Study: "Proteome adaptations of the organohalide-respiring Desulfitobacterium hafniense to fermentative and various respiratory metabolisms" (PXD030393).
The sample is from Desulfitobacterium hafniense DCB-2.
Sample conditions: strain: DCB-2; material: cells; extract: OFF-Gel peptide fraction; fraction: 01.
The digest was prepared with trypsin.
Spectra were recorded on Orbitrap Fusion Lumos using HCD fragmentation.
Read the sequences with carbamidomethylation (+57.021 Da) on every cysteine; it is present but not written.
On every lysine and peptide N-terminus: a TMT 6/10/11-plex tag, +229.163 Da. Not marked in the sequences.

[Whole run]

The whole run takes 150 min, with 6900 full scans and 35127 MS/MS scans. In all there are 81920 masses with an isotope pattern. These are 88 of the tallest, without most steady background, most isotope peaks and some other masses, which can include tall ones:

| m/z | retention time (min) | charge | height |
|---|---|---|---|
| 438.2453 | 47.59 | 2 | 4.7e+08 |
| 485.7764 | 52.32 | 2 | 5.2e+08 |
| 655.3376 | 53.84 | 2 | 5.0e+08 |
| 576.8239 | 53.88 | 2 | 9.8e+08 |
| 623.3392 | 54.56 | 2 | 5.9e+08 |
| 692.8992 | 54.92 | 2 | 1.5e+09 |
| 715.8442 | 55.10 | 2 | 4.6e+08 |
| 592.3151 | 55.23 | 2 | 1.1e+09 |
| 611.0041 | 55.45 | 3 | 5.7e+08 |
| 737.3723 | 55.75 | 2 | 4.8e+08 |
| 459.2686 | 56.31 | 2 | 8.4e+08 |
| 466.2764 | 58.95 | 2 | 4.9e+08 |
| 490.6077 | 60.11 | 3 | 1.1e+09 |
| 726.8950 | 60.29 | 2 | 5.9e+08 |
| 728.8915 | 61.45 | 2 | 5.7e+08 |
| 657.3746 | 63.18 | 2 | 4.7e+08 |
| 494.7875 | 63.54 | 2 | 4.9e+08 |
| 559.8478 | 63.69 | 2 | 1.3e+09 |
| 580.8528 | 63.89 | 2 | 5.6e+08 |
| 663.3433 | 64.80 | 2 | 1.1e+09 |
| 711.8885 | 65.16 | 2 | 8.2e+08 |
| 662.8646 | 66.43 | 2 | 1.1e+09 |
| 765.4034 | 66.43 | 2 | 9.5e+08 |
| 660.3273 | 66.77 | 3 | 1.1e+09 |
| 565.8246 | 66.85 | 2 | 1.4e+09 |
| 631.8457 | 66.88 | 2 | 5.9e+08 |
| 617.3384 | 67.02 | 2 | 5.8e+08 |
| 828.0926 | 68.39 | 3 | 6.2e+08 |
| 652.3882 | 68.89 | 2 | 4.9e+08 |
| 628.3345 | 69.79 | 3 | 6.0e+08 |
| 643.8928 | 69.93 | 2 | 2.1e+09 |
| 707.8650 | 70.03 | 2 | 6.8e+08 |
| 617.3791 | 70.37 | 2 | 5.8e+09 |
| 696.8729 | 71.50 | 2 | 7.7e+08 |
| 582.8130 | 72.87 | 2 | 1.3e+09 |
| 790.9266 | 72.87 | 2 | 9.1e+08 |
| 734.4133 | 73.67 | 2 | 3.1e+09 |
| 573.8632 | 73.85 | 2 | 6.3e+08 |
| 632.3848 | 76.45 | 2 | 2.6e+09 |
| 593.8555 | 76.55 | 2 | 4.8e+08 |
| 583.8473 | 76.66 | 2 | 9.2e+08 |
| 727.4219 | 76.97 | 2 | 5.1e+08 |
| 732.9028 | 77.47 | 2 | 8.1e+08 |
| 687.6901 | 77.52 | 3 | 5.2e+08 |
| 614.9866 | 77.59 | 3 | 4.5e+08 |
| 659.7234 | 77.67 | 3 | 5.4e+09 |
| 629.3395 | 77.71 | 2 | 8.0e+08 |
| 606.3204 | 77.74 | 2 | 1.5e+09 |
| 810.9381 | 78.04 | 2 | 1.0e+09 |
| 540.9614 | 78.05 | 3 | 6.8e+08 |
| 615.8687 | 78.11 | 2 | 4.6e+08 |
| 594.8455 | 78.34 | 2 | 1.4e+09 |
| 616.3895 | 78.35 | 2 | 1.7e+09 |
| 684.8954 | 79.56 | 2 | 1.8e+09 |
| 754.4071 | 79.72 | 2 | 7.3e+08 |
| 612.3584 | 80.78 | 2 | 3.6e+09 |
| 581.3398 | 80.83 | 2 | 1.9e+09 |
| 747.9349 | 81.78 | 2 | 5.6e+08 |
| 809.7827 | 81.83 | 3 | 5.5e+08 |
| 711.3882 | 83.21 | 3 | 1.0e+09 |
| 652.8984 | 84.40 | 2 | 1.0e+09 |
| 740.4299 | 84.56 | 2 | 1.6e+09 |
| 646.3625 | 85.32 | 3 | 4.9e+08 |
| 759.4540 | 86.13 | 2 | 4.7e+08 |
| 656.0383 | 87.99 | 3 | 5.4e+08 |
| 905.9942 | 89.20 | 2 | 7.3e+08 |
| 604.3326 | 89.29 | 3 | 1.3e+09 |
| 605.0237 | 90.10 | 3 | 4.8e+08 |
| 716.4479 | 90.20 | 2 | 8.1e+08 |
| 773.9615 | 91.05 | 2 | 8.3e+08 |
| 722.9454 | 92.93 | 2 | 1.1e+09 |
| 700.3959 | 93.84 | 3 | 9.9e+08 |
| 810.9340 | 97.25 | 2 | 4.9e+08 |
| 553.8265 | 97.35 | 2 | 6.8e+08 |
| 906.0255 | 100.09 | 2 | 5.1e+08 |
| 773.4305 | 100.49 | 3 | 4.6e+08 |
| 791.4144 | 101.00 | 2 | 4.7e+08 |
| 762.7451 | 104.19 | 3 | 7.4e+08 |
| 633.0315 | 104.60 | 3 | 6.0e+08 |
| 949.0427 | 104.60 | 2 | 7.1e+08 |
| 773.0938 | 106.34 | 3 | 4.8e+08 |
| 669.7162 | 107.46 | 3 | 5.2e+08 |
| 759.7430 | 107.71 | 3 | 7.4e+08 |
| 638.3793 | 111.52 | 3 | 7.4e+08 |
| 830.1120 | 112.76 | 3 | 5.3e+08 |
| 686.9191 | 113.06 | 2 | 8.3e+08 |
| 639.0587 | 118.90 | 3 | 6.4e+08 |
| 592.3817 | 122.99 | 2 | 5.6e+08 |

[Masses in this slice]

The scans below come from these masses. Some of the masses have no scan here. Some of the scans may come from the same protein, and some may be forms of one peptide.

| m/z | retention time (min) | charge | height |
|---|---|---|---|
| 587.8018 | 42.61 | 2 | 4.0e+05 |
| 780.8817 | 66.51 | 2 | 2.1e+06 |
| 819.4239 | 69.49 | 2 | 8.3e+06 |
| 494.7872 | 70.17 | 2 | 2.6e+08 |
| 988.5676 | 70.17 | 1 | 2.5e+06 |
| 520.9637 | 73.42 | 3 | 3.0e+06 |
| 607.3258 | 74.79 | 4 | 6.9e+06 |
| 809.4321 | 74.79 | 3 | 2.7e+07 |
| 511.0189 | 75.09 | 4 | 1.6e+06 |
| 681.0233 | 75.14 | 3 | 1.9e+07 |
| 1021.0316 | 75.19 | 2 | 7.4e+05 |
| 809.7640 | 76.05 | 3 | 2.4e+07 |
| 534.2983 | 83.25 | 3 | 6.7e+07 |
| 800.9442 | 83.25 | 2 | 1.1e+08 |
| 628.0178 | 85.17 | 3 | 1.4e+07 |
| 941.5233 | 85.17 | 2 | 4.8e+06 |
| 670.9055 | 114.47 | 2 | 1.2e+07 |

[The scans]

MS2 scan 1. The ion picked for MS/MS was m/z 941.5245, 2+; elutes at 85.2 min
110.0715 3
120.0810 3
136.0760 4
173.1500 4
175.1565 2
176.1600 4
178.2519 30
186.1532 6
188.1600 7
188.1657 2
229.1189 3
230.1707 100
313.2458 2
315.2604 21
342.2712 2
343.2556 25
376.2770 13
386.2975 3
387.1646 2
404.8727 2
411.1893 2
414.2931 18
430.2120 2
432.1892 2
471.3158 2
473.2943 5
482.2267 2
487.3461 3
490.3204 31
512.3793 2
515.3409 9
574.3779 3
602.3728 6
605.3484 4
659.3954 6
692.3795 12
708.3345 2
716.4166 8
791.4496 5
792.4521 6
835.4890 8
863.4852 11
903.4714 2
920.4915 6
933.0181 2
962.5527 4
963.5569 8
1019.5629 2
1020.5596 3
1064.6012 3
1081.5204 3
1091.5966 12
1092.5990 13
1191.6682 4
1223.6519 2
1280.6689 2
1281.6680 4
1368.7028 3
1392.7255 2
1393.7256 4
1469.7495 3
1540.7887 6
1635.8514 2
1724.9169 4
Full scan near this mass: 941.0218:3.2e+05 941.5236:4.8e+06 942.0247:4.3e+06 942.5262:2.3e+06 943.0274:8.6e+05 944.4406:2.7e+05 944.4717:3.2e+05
Suggested sequence: IATSGGFVEVSDNK
Confidence: very high, 99%
Lower-ranked matches: none in contention
Source protein: ATP synthase epsilon chain (atpC, B8FZ33)
Identified fragments:
y1+	376.2770
y2+	490.3204
y3+	605.3484
y4+	692.3795
y5+	791.4496
y6+	920.4915
y7+	1019.5629
y9+	1223.6519
y10+	1280.6689
b1+	343.2556
b2+	414.2931
b3+	515.3409
b4+	602.3728
b5+	659.3954
b6+	716.4166
b7+	863.4852
b8+	962.5527
b9+	1091.5966
b12+	1392.7255
y2-NH3+	473.2943
y6-NH3+	903.4714
a1+	315.2604
a2+	386.2975
a3+	487.3461
a4+	574.3779
a7+	835.4890
prec-NH3++	933.0181
int VE	229.1189
immonium F	120.0810
whole tag	230.1707
b9+ isotope	1092.5990

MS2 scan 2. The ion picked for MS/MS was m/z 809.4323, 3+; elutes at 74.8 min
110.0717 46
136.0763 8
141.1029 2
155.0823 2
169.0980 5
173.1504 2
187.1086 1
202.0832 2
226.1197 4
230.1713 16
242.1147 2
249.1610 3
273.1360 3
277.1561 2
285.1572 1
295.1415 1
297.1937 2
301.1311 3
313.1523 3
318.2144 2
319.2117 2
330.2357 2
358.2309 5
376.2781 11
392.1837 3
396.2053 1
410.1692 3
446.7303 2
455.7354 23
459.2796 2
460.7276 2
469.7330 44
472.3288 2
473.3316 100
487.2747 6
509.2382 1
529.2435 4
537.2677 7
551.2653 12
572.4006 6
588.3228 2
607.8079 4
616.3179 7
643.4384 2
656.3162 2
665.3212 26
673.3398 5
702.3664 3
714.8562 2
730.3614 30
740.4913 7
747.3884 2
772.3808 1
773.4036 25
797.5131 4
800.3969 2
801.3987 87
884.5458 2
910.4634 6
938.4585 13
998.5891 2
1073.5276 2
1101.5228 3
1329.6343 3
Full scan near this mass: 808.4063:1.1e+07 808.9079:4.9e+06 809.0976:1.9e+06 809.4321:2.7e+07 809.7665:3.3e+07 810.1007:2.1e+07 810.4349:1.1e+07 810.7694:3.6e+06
Suggested sequence: QEEGGAHYLDVNSGPAVPK
Confidence: very high, 99%
Lower-ranked matches: none in contention
Source protein: Dihydropteroate synthase DHPS (Dhaf_2792, B8FX97)
Identified fragments:
y1+	376.2781
y2+	473.3316
y3+	572.4006
y4+	643.4384
y5+	740.4913
y6+	797.5131
y7+	884.5458
y8+	998.5891
b1+	358.2309
b2+	487.2747
b3+	616.3179
b4+	673.3398
b5+	730.3614
b6+	801.3987
b7+	938.4585
b7++	469.7330
b8+	1101.5228
b8++	551.2653
b9++	607.8079
b10+	1329.6343
b10++	665.3212
b11++	714.8562
b4-NH3+	656.3162
b7-H2O++	460.7276
a1+	330.2357
a2+	459.2796
a3+	588.3228
a5+	702.3664
a6+	773.4036
a7+	910.4634
a8+	1073.5276
int PA-CO	141.1029
int GP	155.0823
int PA	169.0980
int NS	202.0832
int GPA	226.1197
int SGP	242.1147
int YL-CO	249.1610
int HY-CO	273.1360
int YL	277.1561
int HY	301.1311
int SGPA	313.1523
int YLD	392.1837
int HYLD	529.2435
immonium H	110.0717
immonium Y	136.0763
whole tag	230.1713

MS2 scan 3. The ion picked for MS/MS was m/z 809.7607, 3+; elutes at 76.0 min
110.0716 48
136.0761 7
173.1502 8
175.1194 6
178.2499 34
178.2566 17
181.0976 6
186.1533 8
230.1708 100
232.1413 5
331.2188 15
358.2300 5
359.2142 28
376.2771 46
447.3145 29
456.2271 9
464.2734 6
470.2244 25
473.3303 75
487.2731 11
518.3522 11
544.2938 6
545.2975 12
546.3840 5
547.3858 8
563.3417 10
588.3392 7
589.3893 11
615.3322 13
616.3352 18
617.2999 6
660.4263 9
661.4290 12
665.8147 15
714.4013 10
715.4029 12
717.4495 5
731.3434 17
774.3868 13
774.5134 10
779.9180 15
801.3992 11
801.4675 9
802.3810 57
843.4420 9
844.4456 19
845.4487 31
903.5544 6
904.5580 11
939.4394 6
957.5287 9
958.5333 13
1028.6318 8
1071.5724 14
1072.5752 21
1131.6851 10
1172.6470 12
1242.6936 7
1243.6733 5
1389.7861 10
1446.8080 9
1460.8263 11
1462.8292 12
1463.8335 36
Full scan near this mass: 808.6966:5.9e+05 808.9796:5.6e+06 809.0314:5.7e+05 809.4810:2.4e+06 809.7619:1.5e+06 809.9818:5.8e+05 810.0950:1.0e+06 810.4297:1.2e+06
Against scan 2, this peptide measures about 0.99 Da heavier. Shared peaks include that scan's y1+ and y2+. Moved by the same mass: scan 2's b1+ to 359.2142, b3+ to 617.2999, b5+ to 731.3434, b6+ to 802.3810, b7+ to 939.4394.
Suggested sequence: Q[Deamidated]EEGGAHYLDVNSGPAVPK
Confidence: moderate, 65%
Lower-ranked matches: none in contention
Source protein: Dihydropteroate synthase DHPS (Dhaf_2792, B8FX97), if the peptide is right
Identified fragments:
y1+	376.2771
y2+	473.3303
b1+	359.2142
b3+	617.2999
b5+	731.3434
b6+	802.3810
b7+	939.4394
b7++	470.2244
b10++	665.8147
a1+	331.2188
a6+	774.3868
immonium H	110.0716
immonium Y	136.0761
whole tag	230.1708

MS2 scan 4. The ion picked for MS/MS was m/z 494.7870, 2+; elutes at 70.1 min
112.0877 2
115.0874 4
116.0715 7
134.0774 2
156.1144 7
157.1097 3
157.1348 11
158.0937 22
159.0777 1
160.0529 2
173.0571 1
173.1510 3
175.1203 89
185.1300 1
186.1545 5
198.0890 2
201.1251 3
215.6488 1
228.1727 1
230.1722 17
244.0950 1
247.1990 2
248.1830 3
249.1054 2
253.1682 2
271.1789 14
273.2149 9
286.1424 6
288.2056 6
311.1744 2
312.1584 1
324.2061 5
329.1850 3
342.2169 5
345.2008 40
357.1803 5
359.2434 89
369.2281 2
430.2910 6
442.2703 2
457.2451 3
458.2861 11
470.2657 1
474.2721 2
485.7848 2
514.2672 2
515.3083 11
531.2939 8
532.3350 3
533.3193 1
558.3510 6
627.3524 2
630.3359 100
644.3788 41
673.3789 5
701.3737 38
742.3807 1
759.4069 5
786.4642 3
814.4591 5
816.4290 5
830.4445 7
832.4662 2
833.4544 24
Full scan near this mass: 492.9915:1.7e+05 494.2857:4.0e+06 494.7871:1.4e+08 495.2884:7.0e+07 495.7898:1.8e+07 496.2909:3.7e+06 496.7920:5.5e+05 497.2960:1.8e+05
Suggested sequence: DIGDALR
Confidence: very high, 99%
Lower-ranked matches: none in contention
Source protein: Dihydropteroate synthase DHPS (Dhaf_2792, B8FX97)
Identified fragments:
y1+	175.1203
y2+	288.2056
y3+	359.2434
y4+	474.2721
y5+	531.2939
y6+	644.3788
b1+	345.2008
b2+	458.2861
b3+	515.3083
b4+	630.3359
b5+	701.3737
b6+	814.4591
y1-H2O+	157.1097
y1-NH3+	158.0937
y2-NH3+	271.1789
y3-NH3+	342.2169
y4-NH3+	457.2451
y5-NH3+	514.2672
y6-NH3+	627.3524
a2+	430.2910
a5+	673.3789
a6+	786.4642
prec-H2O++	485.7848
int AL-CO	157.1348
int GD	173.0571
int AL	185.1300
int GDA	244.0950
int IGD	286.1424
int IGDA	357.1803
immonium R-NH3	112.0877
whole tag	230.1722

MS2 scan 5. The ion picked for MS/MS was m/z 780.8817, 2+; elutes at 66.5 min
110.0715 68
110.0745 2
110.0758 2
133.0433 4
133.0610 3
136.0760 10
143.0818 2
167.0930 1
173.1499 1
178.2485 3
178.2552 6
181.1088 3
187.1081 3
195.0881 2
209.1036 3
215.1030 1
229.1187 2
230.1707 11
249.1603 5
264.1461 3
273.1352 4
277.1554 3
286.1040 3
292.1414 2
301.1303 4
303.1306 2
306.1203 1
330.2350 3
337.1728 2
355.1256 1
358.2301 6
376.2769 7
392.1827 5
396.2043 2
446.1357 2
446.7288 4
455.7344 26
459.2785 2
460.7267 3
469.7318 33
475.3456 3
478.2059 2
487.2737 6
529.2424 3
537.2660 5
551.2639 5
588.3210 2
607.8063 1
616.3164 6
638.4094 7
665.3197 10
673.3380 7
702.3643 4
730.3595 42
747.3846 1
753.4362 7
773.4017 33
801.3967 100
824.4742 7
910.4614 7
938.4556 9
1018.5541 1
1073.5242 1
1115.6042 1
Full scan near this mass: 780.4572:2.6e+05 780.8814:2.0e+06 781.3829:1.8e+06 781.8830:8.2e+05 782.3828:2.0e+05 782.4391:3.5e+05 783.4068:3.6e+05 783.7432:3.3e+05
Against scan 2, the neutral mass is about 865.53 Da lighter. Shared peaks include scan 2's b4+, b5+, b6+, b7+, b7++, b8++, b9++ and b10++. Shifted by that mass: scan 2's y8+ to 133.0610 (y1+ here).
Suggested sequence: QEEGGAHYLDVN
Confidence: very high, 99%
Lower-ranked matches: none in contention
Source protein: Dihydropteroate synthase DHPS (Dhaf_2792, B8FX97)
Identified fragments:
y1+	133.0610
b1+	358.2301
b2+	487.2737
b3+	616.3164
b4+	673.3380
b5+	730.3595
b6+	801.3967
b7+	938.4556
b7++	469.7318
b8++	551.2639
b9++	607.8063
b10++	665.3197
y2-NH3+	215.1030
b7-H2O++	460.7267
a1+	330.2350
a2+	459.2785
a3+	588.3210
a5+	702.3643
a6+	773.4017
a7+	910.4614
int AH-CO	181.1088
int AH	209.1036
int LD	229.1187
int YL-CO	249.1603
int HY-CO	273.1352
int YL	277.1554
int HY	301.1303
int YLD	392.1827
int HYLD	529.2424
immonium H	110.0715
immonium Y	136.0760
whole tag	230.1707

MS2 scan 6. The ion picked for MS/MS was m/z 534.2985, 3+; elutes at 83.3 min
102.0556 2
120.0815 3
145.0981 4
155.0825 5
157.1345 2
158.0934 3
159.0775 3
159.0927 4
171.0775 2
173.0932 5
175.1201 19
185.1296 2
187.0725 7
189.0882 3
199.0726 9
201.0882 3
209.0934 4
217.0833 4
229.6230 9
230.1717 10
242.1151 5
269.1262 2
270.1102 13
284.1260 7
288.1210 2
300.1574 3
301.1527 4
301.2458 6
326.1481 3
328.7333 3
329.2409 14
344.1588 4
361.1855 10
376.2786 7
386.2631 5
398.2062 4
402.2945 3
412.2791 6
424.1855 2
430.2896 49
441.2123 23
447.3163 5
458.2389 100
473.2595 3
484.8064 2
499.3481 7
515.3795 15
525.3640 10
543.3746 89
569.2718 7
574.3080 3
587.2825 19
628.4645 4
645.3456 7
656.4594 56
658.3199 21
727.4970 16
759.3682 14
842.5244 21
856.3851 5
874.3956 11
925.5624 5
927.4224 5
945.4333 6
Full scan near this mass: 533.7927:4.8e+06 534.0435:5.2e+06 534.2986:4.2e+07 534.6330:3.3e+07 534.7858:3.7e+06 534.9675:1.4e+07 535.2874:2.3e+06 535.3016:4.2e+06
Suggested sequence: VTILADTAEPGER
Confidence: very high, 99%
Lower-ranked matches: none in contention
Source protein: ATP synthase epsilon chain (atpC, B8FZ33)
Identified fragments:
y1+	175.1201
y3+	361.1855
y4+	458.2389
y4++	229.6230
y5+	587.2825
y6+	658.3199
y7+	759.3682
y8+	874.3956
y9+	945.4333
b1+	329.2409
b2+	430.2896
b3+	543.3746
b4+	656.4594
b5+	727.4970
b6+	842.5244
y1-NH3+	158.0934
y3-NH3+	344.1588
y4-NH3+	441.2123
y5-H2O+	569.2718
y8-H2O+	856.3851
y9-H2O+	927.4224
b2-H2O+	412.2791
b3-H2O+	525.3640
b7-H2O+	925.5624
a1+	301.2458
a2+	402.2945
a3+	515.3795
a4+	628.4645
int TA-CO	145.0981
int PG	155.0825
int LA-CO	157.1345
int AD-CO	159.0775
int TA	173.0932
int LA	185.1296
int AD	187.0725
int DT-CO	189.0882
int DT-H2O	199.0726
int AE	201.0882
int DT	217.0833
int ADT-H2O	270.1102
int EPG	284.1260
int ADT	288.1210
int LAD	300.1574
immonium E	102.0556
whole tag	230.1717

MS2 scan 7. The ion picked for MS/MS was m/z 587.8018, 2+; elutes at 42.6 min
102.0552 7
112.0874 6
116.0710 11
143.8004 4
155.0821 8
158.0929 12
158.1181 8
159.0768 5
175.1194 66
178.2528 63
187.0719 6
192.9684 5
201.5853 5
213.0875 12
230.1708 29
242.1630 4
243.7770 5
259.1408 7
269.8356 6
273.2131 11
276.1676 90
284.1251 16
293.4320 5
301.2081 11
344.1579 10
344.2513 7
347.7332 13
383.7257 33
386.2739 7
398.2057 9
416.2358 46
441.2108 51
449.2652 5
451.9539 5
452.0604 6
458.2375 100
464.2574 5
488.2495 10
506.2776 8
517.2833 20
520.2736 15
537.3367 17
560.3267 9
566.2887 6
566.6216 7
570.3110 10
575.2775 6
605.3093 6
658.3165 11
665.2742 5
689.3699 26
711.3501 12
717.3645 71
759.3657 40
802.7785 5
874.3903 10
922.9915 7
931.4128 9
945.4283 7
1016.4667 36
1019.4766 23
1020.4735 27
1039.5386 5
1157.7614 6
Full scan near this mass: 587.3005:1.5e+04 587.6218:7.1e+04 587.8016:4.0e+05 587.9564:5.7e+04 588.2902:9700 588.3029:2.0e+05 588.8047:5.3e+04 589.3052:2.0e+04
Relative to scan 6, the neutral mass is about 426.28 Da lighter. Recurring here: that scan's y1+, y4+, y6+, y7+ and y8+. Moved by the same mass: scan 6's b5+ to 301.2081 (b1+ here), b6+ to 416.2358 (b2+ here).
Suggested sequence: ADTAEPGER
Confidence: very high, 99%
Lower-ranked matches: none in contention
Source protein: ATP synthase epsilon chain (atpC, B8FZ33)
Identified fragments:
y1+	175.1194
y4+	458.2375
y6+	658.3165
y7+	759.3657
y8+	874.3903
b1+	301.2081
b2+	416.2358
b3+	517.2833
b5+	717.3645
y1-NH3+	158.0929
y3-NH3+	344.1579
y4-NH3+	441.2108
b4-H2O+	570.3110
a1+	273.2131
a5+	689.3699
int PG	155.0821
int GE-CO	159.0768
int GE	187.0719
int EPG	284.1251
immonium E	102.0552
immonium R-NH3	112.0874
whole tag	230.1708

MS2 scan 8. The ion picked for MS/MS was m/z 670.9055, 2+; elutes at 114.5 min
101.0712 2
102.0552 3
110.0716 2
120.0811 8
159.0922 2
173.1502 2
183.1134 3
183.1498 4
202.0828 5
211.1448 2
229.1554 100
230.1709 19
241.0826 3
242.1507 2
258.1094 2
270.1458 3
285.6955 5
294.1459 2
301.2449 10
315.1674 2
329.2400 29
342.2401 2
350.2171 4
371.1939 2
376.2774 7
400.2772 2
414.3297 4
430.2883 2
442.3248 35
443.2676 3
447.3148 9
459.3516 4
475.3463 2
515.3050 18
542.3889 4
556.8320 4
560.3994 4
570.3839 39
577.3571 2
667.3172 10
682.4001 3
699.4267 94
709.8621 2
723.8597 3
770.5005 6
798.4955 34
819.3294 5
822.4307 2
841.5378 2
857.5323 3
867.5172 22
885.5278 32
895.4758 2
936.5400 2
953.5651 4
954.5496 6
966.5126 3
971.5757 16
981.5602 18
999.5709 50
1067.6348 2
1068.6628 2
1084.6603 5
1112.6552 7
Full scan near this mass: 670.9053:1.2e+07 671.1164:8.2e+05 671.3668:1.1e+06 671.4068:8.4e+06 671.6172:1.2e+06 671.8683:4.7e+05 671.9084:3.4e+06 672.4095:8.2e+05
Suggested sequence: VIQEVSNLPL
Confidence: very high, 99%
Lower-ranked matches: none in contention
Source protein: Dihydropteroate synthase DHPS (Dhaf_2792, B8FX97)
Identified fragments:
y2+	229.1554
y3+	342.2401
b1+	329.2400
b2+	442.3248
b3+	570.3839
b4+	699.4267
b5+	798.4955
b6+	885.5278
b7+	999.5709
b8+	1112.6552
y2-H2O+	211.1448
b4-NH3+	682.4001
b6-H2O+	867.5172
b7-H2O+	981.5602
a1+	301.2449
a2+	414.3297
a3+	542.3889
a5+	770.5005
a6+	857.5323
a7+	971.5757
a8+	1084.6603
int SN	202.0828
int IQ	242.1507
int QE	258.1094
int SNL	315.1674
int IQE	371.1939
immonium Q	101.0712
immonium E	102.0552
whole tag	230.1709

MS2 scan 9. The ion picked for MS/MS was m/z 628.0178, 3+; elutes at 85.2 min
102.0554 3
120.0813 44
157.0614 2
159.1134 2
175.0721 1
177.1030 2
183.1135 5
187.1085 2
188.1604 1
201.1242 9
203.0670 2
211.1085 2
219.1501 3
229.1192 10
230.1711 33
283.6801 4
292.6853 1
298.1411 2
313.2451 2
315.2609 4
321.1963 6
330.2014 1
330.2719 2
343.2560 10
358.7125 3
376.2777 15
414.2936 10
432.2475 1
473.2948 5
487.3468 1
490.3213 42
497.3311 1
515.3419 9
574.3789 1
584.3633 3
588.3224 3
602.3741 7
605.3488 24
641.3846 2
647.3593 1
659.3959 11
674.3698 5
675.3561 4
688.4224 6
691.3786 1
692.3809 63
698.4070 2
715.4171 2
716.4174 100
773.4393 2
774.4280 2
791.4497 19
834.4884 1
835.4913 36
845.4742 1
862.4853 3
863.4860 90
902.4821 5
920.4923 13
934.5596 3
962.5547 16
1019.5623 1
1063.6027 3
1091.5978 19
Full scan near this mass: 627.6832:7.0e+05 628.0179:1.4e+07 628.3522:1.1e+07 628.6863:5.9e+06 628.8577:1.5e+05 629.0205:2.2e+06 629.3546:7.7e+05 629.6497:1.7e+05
The same neutral mass as scan 1, in a different charge state and at about the same time. Recurring here: scan 1's b9+, y1+, y2+, y3+, y4+, y5+, y6+ and y7+.
Suggested sequence: IATSGGFVEVSDNK
Confidence: very high, 99%
Lower-ranked matches: none in contention
Source protein: ATP synthase epsilon chain (atpC, B8FZ33)
Identified fragments:
y1+	376.2777
y2+	490.3213
y3+	605.3488
y4+	692.3809
y5+	791.4497
y6+	920.4923
y7+	1019.5623
b1+	343.2560
b2+	414.2936
b3+	515.3419
b4+	602.3741
b5+	659.3959
b6+	716.4174
b7+	863.4860
b8+	962.5547
b9+	1091.5978
y2-NH3+	473.2948
y3-NH3+	588.3224
y4-H2O+	674.3698
y4-NH3+	675.3561
y5-H2O+	773.4393
y5-NH3+	774.4280
y6-H2O+	902.4821
b3-H2O+	497.3311
b4-H2O+	584.3633
b5-H2O+	641.3846
b6-H2O+	698.4070
b7-H2O+	845.4742
a1+	315.2609
a3+	487.3468
a4+	574.3789
a6+	688.4224
a7+	835.4913
a8+	934.5596
a9+	1063.6027
int VS-CO	159.1134
int SD-CO	175.0721
int VS	187.1085
int VE-CO	201.1242
int SD	203.0670
int VE-H2O	211.1085
int VE	229.1192
immonium E	102.0554
immonium F	120.0813
whole tag	230.1711

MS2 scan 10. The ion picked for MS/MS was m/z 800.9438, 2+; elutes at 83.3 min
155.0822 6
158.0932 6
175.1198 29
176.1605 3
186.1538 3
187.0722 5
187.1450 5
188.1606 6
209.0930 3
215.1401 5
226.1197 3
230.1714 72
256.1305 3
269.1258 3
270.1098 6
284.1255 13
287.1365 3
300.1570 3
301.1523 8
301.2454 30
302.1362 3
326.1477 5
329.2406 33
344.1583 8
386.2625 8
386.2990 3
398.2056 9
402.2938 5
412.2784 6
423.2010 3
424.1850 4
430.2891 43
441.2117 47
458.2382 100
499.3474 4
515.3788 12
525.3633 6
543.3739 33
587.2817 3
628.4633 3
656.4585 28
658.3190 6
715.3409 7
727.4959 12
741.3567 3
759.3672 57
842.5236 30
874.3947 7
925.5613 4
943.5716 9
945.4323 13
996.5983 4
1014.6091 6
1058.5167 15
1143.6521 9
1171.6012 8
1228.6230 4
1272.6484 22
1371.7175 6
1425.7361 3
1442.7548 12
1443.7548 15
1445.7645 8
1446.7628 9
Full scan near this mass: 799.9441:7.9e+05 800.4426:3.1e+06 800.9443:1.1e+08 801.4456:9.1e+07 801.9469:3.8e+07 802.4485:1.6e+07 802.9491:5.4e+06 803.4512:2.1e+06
The same neutral mass as scan 6, in a different charge state and at about the same time. Shared peaks include that scan's b6+, y1+, y4+, y5+, y6+, y7+, y8+ and y9+.
Suggested sequence: VTILADTAEPGER
Confidence: very high, 99%
Lower-ranked matches: none in contention
Source protein: ATP synthase epsilon chain (atpC, B8FZ33)
Identified fragments:
y1+	175.1198
y4+	458.2382
y5+	587.2817
y6+	658.3190
y7+	759.3672
y8+	874.3947
y9+	945.4323
y10+	1058.5167
y11+	1171.6012
y12+	1272.6484
b1+	329.2406
b2+	430.2891
b3+	543.3739
b4+	656.4585
b5+	727.4959
b6+	842.5236
b7+	943.5716
b8+	1014.6091
b9+	1143.6521
y1-NH3+	158.0932
y2-NH3+	287.1365
y3-NH3+	344.1583
y4-NH3+	441.2117
y7-H2O+	741.3567
b2-H2O+	412.2784
b3-H2O+	525.3633
b7-H2O+	925.5613
b8-H2O+	996.5983
a1+	301.2454
a2+	402.2938
a3+	515.3788
a4+	628.4633
int PG	155.0822
int AD	187.0722
int TI-CO	187.1450
int TI	215.1401
int EPG	284.1255
int LAD	300.1570
int TAE	302.1362
whole tag	230.1714

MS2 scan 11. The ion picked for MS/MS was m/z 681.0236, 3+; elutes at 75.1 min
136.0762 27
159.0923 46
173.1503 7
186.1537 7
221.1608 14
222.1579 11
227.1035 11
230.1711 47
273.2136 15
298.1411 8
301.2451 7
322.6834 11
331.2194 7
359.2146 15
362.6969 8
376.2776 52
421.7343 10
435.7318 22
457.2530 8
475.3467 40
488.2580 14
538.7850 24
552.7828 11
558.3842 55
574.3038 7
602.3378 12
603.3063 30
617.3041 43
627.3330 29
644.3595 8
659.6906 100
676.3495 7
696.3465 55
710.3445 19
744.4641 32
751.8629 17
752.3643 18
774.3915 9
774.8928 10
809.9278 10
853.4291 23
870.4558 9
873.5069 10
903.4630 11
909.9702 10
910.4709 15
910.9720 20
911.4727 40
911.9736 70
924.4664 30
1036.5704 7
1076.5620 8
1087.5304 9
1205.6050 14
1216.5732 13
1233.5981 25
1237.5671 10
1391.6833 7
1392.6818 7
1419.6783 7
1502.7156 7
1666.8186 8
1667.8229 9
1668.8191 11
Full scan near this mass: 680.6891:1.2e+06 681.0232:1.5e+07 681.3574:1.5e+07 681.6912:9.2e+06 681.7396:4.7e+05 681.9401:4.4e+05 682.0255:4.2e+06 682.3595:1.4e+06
Suggested sequence: EERPEAYEWM[Oxidation]VK
Confidence: very high, 99%
Lower-ranked matches: none in contention
Source protein: Dihydropteroate synthase DHPS (Dhaf_2792, B8FX97)
Identified fragments:
y1+	376.2776
y2+	475.3467
b1+	359.2146
b2+	488.2580
b3+	644.3595
b3++	322.6834
b5+	870.4558
b5++	435.7318
b7++	552.7828
b8+	1233.5981
b8++	617.3041
b9+	1419.6783
b9++	710.3445
y3-CH4SO+	558.3842
y4-CH4SO+	744.4641
y5-CH4SO+	873.5069
y6-CH4SO+	1036.5704
b3-NH3+	627.3330
b4-NH3++	362.6969
b5-NH3+	853.4291
b6-NH3+	924.4664
b7-NH3+	1087.5304
b8-NH3+	1216.5732
b10-CH4SO+	1502.7156
a1+	331.2194
a8+	1205.6050
a9+	1391.6833
prec-CH4SO+++	659.6906
int PEA	298.1411
immonium Y	136.0762
immonium W	159.0923
whole tag	230.1711
a9+ isotope	1392.6818

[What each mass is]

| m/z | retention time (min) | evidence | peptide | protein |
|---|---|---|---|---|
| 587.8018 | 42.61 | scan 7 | ADTAEPGER | atpC |
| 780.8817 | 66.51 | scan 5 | QEEGGAHYLDVN | Dihydropteroate synthase DHPS (B8FX97) |
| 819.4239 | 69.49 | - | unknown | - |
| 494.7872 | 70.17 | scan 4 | DIGDALR | Dihydropteroate synthase DHPS (B8FX97) |
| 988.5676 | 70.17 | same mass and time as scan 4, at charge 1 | DIGDALR | Dihydropteroate synthase DHPS (B8FX97) |
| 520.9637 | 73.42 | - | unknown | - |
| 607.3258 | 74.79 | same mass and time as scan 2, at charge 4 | QEEGGAHYLDVNSGPAVPK | Dihydropteroate synthase DHPS (B8FX97) |
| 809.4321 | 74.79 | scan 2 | QEEGGAHYLDVNSGPAVPK | Dihydropteroate synthase DHPS (B8FX97) |
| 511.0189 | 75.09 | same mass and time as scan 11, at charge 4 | EERPEAYEWM[Oxidation]VK | Dihydropteroate synthase DHPS (B8FX97) |
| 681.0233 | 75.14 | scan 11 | EERPEAYEWM[Oxidation]VK | Dihydropteroate synthase DHPS (B8FX97) |
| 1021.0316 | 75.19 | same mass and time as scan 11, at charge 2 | EERPEAYEWM[Oxidation]VK | Dihydropteroate synthase DHPS (B8FX97) |
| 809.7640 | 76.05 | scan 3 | Q[Deamidated]EEGGAHYLDVNSGPAVPK (uncertain) | Dihydropteroate synthase DHPS (B8FX97), if the peptide is right |
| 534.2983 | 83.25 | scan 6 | VTILADTAEPGER | atpC |
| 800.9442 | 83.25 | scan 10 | VTILADTAEPGER | atpC |
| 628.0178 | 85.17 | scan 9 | IATSGGFVEVSDNK | atpC |
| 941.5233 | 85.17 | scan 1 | IATSGGFVEVSDNK | atpC |
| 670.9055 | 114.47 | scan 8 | VIQEVSNLPL | Dihydropteroate synthase DHPS (B8FX97) |

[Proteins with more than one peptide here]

- Scans 1, 6, 7, 9 and 10: 3 peptides of ATP synthase epsilon chain (atpC, B8FZ33). These scans cover residues 62-88 of its 132 residues.
- Scans 2, 4, 5, 8 and 11: 5 peptides of Dihydropteroate synthase DHPS (Dhaf_2792, B8FX97). These scans cover residues 14-20 and 34-74 of its 264 residues. Scan 3 may belong here too.